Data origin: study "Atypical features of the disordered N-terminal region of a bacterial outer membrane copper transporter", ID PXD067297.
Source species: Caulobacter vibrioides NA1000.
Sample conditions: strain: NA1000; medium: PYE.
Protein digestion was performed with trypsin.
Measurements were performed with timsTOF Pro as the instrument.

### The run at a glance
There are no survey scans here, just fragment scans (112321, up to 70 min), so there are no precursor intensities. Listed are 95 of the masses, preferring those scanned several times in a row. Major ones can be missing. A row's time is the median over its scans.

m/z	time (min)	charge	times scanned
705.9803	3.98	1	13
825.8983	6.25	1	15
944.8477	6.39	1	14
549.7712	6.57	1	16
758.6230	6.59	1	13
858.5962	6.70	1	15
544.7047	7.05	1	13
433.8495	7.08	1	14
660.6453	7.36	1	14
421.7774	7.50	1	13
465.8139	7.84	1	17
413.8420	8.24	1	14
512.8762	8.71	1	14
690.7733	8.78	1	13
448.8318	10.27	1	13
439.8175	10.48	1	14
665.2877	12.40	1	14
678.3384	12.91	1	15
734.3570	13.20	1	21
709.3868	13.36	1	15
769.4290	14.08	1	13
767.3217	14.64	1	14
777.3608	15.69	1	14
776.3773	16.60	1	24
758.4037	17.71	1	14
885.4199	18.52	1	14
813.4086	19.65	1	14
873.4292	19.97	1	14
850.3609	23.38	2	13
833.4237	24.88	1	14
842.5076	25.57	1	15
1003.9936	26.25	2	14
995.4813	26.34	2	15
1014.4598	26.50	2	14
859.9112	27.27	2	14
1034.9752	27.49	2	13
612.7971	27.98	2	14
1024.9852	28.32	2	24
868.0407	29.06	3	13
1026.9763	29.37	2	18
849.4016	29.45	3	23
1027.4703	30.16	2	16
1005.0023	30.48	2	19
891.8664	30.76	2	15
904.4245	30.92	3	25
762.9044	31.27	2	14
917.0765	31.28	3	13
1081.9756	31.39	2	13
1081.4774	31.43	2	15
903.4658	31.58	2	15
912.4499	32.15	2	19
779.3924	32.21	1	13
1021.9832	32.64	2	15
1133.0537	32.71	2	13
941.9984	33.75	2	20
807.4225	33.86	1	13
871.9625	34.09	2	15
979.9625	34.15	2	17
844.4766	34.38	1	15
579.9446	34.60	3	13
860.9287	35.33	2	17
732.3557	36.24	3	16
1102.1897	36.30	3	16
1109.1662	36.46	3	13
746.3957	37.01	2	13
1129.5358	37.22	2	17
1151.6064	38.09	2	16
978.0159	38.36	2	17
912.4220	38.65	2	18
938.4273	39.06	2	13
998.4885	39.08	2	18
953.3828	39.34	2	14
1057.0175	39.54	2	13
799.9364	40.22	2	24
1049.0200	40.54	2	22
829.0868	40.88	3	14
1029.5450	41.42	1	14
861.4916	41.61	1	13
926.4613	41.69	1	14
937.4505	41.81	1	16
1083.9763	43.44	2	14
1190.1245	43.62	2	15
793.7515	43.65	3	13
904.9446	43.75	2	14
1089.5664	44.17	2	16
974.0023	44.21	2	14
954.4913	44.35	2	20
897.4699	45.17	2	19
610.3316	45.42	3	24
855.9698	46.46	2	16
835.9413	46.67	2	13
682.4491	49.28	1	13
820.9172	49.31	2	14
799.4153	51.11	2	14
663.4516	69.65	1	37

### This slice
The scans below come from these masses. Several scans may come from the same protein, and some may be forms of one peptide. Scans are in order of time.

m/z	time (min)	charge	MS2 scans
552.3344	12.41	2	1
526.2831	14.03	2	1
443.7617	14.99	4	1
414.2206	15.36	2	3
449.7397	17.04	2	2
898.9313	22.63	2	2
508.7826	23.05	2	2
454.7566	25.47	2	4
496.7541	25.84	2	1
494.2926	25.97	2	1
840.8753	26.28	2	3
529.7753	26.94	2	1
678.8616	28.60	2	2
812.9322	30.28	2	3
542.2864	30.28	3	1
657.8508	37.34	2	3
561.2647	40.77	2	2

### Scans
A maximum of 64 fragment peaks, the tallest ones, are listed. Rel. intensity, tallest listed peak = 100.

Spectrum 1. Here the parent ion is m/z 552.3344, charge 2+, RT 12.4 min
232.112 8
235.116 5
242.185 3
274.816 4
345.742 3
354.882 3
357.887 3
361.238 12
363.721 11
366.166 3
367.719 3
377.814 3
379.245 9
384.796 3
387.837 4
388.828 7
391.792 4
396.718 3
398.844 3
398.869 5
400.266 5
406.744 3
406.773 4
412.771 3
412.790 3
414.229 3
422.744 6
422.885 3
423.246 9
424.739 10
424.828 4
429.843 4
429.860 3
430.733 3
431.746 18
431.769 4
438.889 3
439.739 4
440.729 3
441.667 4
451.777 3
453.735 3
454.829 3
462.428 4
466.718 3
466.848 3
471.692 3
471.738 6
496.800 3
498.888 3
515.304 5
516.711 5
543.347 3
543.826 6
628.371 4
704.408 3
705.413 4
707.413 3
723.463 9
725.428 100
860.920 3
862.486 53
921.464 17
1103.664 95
Ions assigned:
mz,ion
725.428,y6
1103.664,p
862.486,y7
431.746,y7^2
361.238,b3-H2O
379.245,b3
422.744,y7-H2O^2
543.826,p-NH3^2
400.266,y3
235.116,int HP
628.371,y5
707.413,y6-H2O
242.185,b2
704.408,b6
What it could be:
  IKHPLDKPR (confidence 98%)
Source protein: DNA topoisomerase 4 subunit A (parC, O54478)

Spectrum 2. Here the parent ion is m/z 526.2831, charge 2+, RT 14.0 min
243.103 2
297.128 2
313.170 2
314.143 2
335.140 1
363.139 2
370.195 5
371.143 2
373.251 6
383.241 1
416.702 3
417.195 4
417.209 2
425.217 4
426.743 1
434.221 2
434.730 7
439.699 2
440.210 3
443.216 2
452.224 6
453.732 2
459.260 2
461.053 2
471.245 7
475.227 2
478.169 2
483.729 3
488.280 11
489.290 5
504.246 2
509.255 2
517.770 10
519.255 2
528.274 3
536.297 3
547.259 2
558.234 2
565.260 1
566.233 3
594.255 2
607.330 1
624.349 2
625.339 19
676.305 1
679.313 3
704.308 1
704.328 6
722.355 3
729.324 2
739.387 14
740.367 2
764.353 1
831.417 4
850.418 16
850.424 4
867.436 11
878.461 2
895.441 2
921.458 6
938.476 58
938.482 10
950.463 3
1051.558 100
Ions assigned:
mz,ion
1051.558,p
625.339,y5
850.418,y7-NH3
739.387,y6
867.436,y7
488.280,y4
517.770,p-NH3^2
938.482,y8
373.251,y3
921.458,y8-NH3
370.195,y6^2
425.217,y7-H2O^2
722.355,y6-NH3
679.313,b6
547.259,b5-NH3
313.170,y5^2
314.143,int AQN
434.221,y7^2
607.330,y5-H2O
What it could be:
  IAQNHDVVR (confidence 99%)
Source protein: Nucleotidyltransferase family protein (CCNA_01210, A0A0H3C7D9)

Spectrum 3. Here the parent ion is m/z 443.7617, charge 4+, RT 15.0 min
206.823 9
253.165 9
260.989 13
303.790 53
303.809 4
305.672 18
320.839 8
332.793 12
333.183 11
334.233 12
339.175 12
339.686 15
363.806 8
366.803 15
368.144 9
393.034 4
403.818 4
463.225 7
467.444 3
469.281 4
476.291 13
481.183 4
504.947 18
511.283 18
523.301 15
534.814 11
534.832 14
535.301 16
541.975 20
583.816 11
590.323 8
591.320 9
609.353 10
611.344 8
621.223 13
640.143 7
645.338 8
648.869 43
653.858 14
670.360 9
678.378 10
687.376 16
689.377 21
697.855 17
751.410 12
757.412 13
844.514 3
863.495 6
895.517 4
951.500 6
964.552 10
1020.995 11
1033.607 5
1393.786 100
Ions assigned:
mz,ion
1393.786,y13
648.869,y12^2
687.376,y7
476.291,b4
757.412,y14-NH3^2
534.814,y10^2
583.816,y11-NH3^2
333.183,y3
590.323,y6
463.225,int HPLD
What it could be:
  IKHPLDKPRPTGVTGR (confidence 90%)
Source protein: DNA topoisomerase 4 subunit A (parC, O54478)

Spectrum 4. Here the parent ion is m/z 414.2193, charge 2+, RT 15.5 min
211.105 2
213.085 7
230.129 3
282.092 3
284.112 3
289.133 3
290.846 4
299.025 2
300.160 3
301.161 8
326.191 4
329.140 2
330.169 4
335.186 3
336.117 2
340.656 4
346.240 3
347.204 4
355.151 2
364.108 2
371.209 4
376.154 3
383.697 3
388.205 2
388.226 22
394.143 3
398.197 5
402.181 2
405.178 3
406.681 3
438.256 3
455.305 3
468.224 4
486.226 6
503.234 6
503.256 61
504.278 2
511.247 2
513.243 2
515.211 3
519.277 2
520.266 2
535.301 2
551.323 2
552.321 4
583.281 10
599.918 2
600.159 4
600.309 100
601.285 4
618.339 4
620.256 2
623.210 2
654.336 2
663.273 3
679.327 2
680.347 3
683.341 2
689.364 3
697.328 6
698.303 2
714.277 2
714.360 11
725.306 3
Ions assigned:
mz,ion
600.309,y6
503.256,y5
388.226,y4
714.360,y7
583.281,y6-NH3
213.085,int PD
486.226,y5-NH3
697.328,y7-NH3
371.209,y4-NH3
211.105,b2-NH3
511.247,b5
What it could be:
  LNPDAAAR (confidence 99%)
Source protein: DNA topoisomerase 4 subunit A (parC, O54478)

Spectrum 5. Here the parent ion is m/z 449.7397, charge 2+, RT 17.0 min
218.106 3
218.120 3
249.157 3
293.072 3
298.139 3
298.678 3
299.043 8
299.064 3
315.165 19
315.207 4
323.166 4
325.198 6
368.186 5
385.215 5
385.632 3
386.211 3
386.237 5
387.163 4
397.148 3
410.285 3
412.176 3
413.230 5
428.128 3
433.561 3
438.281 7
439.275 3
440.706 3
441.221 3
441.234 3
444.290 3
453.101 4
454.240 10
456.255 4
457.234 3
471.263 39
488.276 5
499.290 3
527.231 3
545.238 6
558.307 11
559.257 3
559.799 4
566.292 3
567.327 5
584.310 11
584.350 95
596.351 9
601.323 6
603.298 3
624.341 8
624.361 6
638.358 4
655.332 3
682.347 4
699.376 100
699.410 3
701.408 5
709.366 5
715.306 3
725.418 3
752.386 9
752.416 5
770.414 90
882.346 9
Ions assigned:
mz,ion
699.376,y6
584.350,y5
770.414,y7
471.263,y4
315.165,y3
584.310,b6
454.240,y4-NH3
438.281,int LRPA
325.198,int RPA
567.327,y5-NH3
682.347,y6-NH3
456.255,int ADLR
298.139,y3-NH3
441.221,p-NH3^2
What it could be:
  GAADLRPAQ (confidence 99%)
Source protein: TolR protein (tolR, A0A0H3CEM6)

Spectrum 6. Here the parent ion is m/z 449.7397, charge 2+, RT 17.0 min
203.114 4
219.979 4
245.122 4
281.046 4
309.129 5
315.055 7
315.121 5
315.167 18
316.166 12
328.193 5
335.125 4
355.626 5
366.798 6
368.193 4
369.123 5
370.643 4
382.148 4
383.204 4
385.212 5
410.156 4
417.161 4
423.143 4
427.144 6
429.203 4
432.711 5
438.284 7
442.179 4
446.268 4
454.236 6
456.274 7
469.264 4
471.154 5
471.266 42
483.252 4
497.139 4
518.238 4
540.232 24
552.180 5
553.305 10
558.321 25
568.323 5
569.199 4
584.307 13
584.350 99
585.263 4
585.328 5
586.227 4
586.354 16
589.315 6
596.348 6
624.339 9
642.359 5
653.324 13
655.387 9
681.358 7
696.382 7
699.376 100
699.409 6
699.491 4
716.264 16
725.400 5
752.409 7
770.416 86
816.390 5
Same precursor as scan 5 and at about the same time. Recurring here: that scan's b6, y3, y4, y5, y6 and y7.
Ions assigned:
mz,ion
699.376,y6
584.350,y5
770.416,y7
471.266,y4
315.167,y3
584.307,b6
681.358,b7
752.409,b8
438.284,int LRPA
454.236,y4-NH3
368.193,b8-NH3^2
What it could be:
  GAADLRPAQ (confidence 99%)
Source protein: TolR protein (tolR, A0A0H3CEM6)

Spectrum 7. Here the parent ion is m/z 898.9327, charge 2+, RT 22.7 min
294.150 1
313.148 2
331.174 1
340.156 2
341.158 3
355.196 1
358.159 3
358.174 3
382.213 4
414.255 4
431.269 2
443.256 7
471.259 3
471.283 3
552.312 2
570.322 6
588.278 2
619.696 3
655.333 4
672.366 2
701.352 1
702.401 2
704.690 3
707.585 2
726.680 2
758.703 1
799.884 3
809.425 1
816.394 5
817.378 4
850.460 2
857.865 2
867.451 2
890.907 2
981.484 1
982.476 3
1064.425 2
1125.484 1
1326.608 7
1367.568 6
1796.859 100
Ions assigned:
mz,ion
1796.859,p
1326.608,y12
570.322,b7
816.394,b9
655.333,y6-NH3
817.378,b17-NH3^2
358.174,b5
471.259,b6
552.312,b7-H2O
340.156,b5-H2O
672.366,y6
1125.484,b12
981.484,y9
809.425,y7
701.352,b8
What it could be:
  AGASAIVMDDGHQNPSVK (confidence 90%)
Source protein: Tetraacyldisaccharide 4'-kinase (lpxK, B8GYH3)

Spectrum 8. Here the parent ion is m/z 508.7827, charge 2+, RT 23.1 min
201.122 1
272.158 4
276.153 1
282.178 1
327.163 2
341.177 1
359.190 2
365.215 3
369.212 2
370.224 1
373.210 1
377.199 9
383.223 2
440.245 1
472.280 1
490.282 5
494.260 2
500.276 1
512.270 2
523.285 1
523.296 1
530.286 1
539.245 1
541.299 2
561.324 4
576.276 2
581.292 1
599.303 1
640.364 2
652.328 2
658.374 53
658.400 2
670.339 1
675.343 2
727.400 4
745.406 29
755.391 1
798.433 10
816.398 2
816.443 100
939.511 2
Ions assigned:
mz,ion
816.443,y8
658.374,y6
745.406,y7
798.433,y8-H2O
377.199,y3
490.282,y4
561.324,y5
272.158,b3
727.400,y7-H2O
359.190,b4
640.364,b7
512.270,int PALTE
327.163,int ASPA
369.212,int IASP
341.177,b4-H2O
201.122,b2
500.276,p-NH3^2
282.178,int PAL
472.280,y4-H2O
276.153,y2
373.210,y7^2
What it could be:
  SIASPALTEK (confidence 99%)
Source protein: Cytochrome b (CCNA_00506, A0A0H3C607)

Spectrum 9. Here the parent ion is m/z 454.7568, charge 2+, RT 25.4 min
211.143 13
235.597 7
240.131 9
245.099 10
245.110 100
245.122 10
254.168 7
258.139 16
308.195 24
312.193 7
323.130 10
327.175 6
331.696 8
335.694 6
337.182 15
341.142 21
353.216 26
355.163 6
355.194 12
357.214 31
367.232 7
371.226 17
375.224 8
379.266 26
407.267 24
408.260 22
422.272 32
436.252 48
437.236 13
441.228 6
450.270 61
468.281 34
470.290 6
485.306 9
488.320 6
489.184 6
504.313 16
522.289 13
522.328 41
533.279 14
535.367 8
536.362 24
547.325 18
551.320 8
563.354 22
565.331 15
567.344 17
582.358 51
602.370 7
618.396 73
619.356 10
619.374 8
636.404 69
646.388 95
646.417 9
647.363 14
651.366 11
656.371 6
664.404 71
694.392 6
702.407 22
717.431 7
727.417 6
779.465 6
Ions assigned:
mz,ion
245.110,y2
646.388,b6-H2O
664.404,b6
636.404,a6
450.270,b4-H2O
468.281,b4
308.195,int PLP
547.325,b5-H2O
258.139,b2
504.313,int PLPVP
337.182,b3-H2O
565.331,b5
647.363,b6-NH3
355.194,b3
651.366,y6
240.131,b2-H2O
441.228,y4
779.465,y7
What it could be:
  EKPLPVPE (confidence 99%)
Source protein: Cytochrome b (CCNA_00506, A0A0H3C607)

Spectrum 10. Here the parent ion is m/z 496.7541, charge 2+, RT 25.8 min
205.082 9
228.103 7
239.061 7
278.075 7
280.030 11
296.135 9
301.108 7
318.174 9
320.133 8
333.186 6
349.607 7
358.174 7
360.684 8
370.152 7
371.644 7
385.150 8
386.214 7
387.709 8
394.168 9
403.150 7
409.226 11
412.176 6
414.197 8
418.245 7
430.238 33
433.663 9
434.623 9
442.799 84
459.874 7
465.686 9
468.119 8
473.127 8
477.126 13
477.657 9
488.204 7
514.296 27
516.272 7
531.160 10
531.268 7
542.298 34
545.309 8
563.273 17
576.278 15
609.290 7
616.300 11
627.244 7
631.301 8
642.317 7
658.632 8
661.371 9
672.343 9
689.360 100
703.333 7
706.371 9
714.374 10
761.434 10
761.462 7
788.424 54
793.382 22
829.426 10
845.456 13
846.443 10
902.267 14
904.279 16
Ions assigned:
mz,ion
689.360,b6
788.424,b7
542.298,b5
514.296,a5
845.456,b8
205.082,y2
661.371,a6
672.343,b6-NH3
414.197,int DGQI
412.176,b4-NH3
What it could be:
  KDGQIFVGE (confidence 95%)
Source protein: TolR protein (tolR, A0A0H3CEM6)

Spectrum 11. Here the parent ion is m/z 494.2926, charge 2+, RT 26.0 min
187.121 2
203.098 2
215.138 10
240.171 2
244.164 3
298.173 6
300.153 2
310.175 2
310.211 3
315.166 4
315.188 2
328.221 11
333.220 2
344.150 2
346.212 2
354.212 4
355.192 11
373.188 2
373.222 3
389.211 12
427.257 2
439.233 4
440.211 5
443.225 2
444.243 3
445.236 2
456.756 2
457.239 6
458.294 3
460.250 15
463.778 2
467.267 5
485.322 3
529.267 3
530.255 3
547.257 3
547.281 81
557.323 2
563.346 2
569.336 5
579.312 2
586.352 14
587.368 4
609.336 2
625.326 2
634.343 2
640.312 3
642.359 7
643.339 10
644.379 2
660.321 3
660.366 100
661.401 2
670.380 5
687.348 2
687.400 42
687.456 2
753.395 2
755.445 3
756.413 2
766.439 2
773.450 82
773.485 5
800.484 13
Ions assigned:
mz,ion
660.366,y7
773.450,y8
547.281,y6
460.250,y5
389.211,y4
328.221,b3
215.138,b2
643.339,y7-NH3
642.359,y7-H2O
315.166,y3-NH3
755.445,y8-H2O
530.255,y6-NH3
310.211,b3-H2O
529.267,y6-H2O
443.225,y5-NH3
766.439,b8-H2O
What it could be:
  TLILSAGQGK (confidence 99%)
Source protein: Nucleotidyltransferase family protein (CCNA_01210, A0A0H3C7D9)
Likely interfering peptide: DALTTLQPK (2+), giving y2 244.164, b3 300.153, y5 586.352, y6 687.400, y7 800.484

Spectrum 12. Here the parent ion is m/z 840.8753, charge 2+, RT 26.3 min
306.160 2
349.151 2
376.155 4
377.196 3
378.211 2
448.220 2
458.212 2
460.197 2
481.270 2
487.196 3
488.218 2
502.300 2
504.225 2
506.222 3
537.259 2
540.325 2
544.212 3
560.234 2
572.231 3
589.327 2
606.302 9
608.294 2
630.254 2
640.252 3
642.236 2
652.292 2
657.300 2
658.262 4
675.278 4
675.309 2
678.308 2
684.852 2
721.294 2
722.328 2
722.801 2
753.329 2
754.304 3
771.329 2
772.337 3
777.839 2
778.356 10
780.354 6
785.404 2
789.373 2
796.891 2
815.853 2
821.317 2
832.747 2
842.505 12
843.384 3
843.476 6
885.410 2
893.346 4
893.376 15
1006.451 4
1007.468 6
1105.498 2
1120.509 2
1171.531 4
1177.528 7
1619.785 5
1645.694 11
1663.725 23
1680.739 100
Ions assigned:
mz,ion
1680.739,p
893.376,y9
778.356,y8
606.302,y6
1177.528,y12
658.262,b7-NH3
675.278,b7
1006.451,y10
487.196,b5-NH3
377.196,y3
544.212,b6-NH3
1120.509,y11
306.160,y2
771.329,b8-NH3
504.225,b5
What it could be:
  GQGNFGNIDGDSAAAMR (confidence 99%)
Source protein: DNA topoisomerase 4 subunit A (parC, O54478)

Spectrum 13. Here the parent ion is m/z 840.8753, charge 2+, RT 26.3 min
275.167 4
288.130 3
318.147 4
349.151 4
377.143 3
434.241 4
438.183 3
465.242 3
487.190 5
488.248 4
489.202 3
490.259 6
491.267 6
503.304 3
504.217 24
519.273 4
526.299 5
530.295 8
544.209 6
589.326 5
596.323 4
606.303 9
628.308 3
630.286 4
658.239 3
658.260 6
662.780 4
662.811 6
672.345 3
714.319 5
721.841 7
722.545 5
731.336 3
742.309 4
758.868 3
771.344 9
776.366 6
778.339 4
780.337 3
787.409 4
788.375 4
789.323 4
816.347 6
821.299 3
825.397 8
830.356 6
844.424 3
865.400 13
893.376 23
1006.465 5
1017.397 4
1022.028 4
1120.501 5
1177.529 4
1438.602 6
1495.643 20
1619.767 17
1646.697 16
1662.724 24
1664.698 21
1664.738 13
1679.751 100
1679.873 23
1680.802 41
Same precursor as scan 12 and at about the same time. Shared peaks include scan 12's b5, y6, y8, y9, y10, y11 and y12.
Ions assigned:
mz,ion
504.217,b5
893.376,y9
1495.643,y15
771.344,b8-NH3
606.303,y6
658.260,b7-NH3
544.209,b6-NH3
662.811,y13^2
487.190,b5-NH3
1006.465,y10
1120.501,y11
778.339,y8
788.375,b8
1177.529,y12
519.273,y5
438.183,y9-H2O^2
What it could be:
  GQGNFGNIDGDSAAAMR (confidence 99%)
Source protein: DNA topoisomerase 4 subunit A (parC, O54478)

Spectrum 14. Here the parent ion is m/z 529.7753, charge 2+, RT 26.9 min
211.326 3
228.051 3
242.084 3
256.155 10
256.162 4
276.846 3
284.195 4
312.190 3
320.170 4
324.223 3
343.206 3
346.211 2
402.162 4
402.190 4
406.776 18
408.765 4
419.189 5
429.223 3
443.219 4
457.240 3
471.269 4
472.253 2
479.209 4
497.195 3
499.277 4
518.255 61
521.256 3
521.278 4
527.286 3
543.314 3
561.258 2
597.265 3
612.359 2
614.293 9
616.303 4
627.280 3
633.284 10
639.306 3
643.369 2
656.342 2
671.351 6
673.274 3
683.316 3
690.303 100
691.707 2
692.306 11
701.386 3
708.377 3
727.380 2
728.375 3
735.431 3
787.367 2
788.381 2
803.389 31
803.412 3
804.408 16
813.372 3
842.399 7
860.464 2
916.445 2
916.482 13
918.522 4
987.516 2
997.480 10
Ions assigned:
mz,ion
690.303,y6
518.255,y4
803.389,y7
916.482,y8
633.284,y5
419.189,y3
284.195,int LLG
256.162,b3
402.162,y3-NH3
402.190,y7^2
521.256,p-NH3^2
673.274,y6-NH3
987.516,y9
What it could be:
  AALLGDVRDE (confidence 99%)
Source protein: DNA topoisomerase 4 subunit A (parC, O54478)

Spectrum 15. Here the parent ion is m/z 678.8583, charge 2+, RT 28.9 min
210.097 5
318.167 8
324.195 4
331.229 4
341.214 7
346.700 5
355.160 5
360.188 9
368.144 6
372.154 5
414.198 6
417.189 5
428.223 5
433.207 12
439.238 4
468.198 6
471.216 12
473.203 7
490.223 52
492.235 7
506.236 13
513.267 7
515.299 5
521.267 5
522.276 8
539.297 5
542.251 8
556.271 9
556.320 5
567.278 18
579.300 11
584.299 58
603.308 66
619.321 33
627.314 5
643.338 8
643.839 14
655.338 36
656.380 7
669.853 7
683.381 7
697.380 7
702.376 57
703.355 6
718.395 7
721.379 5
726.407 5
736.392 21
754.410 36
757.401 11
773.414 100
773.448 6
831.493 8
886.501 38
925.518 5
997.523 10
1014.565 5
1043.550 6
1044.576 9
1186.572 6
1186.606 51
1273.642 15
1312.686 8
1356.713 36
Ions assigned:
mz,ion
773.414,y8
603.308,y6
584.299,b6
702.376,y7
490.223,y5
1186.606,y12
886.501,y9
1356.713,p
754.410,b8
655.338,b7
736.392,b8-H2O
567.278,b6-NH3
433.207,y4
471.216,b5
997.523,y10-NH3
643.338,y13^2
473.203,y5-NH3
669.853,p-H2O^2
414.198,int GDQL
1014.565,y10
What it could be:
  AVGDQLAVIGDNGK (confidence 99%)
Source protein: DNA topoisomerase 4 subunit A (parC, O54478)

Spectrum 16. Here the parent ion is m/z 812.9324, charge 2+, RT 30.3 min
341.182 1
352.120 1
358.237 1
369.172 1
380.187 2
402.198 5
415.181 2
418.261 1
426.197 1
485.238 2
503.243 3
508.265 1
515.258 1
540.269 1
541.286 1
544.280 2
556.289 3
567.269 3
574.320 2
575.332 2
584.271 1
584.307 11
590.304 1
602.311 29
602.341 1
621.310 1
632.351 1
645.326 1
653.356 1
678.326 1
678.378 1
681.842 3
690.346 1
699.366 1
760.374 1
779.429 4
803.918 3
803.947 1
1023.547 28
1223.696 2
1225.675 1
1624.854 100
Ions assigned:
mz,ion
1624.854,p
602.311,b6
1023.547,y9
584.307,b6-H2O
402.198,b4
779.429,y7
803.918,p-H2O^2
503.243,b5
485.238,b5-H2O
574.320,a6
699.366,b7
678.378,y6
418.261,y4
341.182,b7-H2O^2
690.346,b13^2
What it could be:
  SKADTVPFTPYATVK (confidence 99%)
Source protein: Cytochrome b (CCNA_00506, A0A0H3C607)

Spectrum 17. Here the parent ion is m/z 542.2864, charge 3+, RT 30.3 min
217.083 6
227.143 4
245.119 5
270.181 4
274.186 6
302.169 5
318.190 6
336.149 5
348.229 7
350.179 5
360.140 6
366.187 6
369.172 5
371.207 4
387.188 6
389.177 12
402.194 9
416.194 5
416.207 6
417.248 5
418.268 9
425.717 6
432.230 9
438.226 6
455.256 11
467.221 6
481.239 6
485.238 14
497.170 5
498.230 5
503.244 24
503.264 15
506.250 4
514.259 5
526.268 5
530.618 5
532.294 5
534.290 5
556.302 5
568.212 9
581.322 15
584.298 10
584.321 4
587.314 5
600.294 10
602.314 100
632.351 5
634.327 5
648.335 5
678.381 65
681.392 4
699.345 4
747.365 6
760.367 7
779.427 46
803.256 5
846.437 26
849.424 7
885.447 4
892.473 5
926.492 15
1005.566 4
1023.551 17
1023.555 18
The same neutral mass as scan 16, in a different charge state and at about the same time. Recurring here: scan 16's b4, b5, b6, y4, y6, y7 and y9.
Ions assigned:
mz,ion
602.314,b6
678.381,y6
779.427,y7
846.437,b8
503.244,b5
1023.551,y9
581.322,y5
503.264,y9-H2O^2
926.492,y8
485.238,b5-H2O
584.298,b6-H2O
402.194,b4
418.268,y4
217.083,int DT
387.188,int ADTV
514.259,b10-NH3^2
What it could be:
  SKADTVPFTPYATVK (confidence 99%)
Source protein: Cytochrome b (CCNA_00506, A0A0H3C607)

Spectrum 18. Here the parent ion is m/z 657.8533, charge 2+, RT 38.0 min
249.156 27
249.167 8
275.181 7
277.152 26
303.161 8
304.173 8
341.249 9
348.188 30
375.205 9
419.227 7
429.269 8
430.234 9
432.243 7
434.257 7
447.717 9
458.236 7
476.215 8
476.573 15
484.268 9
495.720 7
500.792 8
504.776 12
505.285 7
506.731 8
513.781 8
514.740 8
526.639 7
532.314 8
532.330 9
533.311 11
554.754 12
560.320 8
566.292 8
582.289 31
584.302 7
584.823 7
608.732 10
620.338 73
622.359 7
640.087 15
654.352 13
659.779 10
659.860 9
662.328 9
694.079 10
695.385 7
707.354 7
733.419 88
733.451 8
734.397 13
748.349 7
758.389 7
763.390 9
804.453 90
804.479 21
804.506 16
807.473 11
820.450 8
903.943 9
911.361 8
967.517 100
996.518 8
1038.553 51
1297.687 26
Ions assigned:
mz,ion
967.517,y9
804.453,y8
733.419,y7
620.338,y6
1038.553,y10
582.289,b5
348.188,b3
249.156,a2
277.152,b2
533.311,y5
484.268,y9^2
419.227,int LAYA
695.385,b6
What it could be:
  YLAYALSTIGSR (confidence 99%)
Source protein: DNA topoisomerase 4 subunit A (parC, O54478)

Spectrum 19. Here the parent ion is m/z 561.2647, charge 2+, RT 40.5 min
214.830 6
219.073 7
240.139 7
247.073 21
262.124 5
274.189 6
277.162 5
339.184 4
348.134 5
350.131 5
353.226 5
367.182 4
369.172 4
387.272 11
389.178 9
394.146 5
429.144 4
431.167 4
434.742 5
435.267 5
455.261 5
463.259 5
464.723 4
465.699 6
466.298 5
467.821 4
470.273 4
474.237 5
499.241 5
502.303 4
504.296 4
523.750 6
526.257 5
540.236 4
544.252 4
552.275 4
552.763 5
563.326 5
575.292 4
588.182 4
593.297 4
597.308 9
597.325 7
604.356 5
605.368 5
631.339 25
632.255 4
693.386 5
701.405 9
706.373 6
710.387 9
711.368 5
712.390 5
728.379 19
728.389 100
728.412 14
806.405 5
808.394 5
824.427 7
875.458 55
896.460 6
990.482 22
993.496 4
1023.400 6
Ions assigned:
mz,ion
728.389,y6
875.458,y7
631.339,y5
990.482,y8
247.073,b2
387.272,y3
710.387,y6-H2O
274.189,y2
394.146,b3
711.368,y6-NH3
552.763,p-NH3^2
502.303,y4
What it could be:
  MDFPEDLVR (confidence 99%)
Source protein: Nucleotidyltransferase family protein (CCNA_01210, A0A0H3C7D9)

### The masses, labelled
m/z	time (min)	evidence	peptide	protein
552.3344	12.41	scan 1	IKHPLDKPR	parC
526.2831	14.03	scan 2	IAQNHDVVR	Nucleotidyltransferase family protein (A0A0H3C7D9)
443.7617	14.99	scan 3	IKHPLDKPRPTGVTGR	parC
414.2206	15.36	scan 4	LNPDAAAR	parC
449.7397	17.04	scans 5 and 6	GAADLRPAQ	tolR
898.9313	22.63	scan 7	AGASAIVMDDGHQNPSVK	lpxK
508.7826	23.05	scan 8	SIASPALTEK	Cytochrome b (A0A0H3C607)
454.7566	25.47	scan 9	EKPLPVPE	Cytochrome b (A0A0H3C607)
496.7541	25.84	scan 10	KDGQIFVGE	tolR
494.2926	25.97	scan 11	TLILSAGQGK	Nucleotidyltransferase family protein (A0A0H3C7D9)
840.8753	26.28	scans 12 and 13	GQGNFGNIDGDSAAAMR	parC
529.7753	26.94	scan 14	AALLGDVRDE	parC
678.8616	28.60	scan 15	AVGDQLAVIGDNGK	parC
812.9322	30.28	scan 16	SKADTVPFTPYATVK	Cytochrome b (A0A0H3C607)
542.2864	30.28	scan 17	SKADTVPFTPYATVK	Cytochrome b (A0A0H3C607)
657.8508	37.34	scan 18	YLAYALSTIGSR	parC
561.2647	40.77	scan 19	MDFPEDLVR	Nucleotidyltransferase family protein (A0A0H3C7D9)

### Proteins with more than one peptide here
- Scans 1, 3, 4, 12, 13, 14, 15 and 18: 7 peptides of DNA topoisomerase 4 subunit A (parC, O54478). These scans cover residues 31-42, 67-74, 115-131, 296-305, 490-505 and 664-677 of its 759 residues.
- Scans 2, 11 and 19: 3 peptides of Nucleotidyltransferase family protein (CCNA_01210, A0A0H3C7D9). These scans cover residues 6-15, 209-217 and 229-237 of its 253 residues.
- Scans 5, 6 and 10: 2 peptides of TolR protein (tolR, A0A0H3CEM6). These scans cover residues 82-90 and 164-172 of its 172 residues.
- Scans 8, 9, 16 and 17: 3 peptides of Cytochrome b (CCNA_00506, A0A0H3C607). These scans cover residues 230-244 and 407-424 of its 426 residues.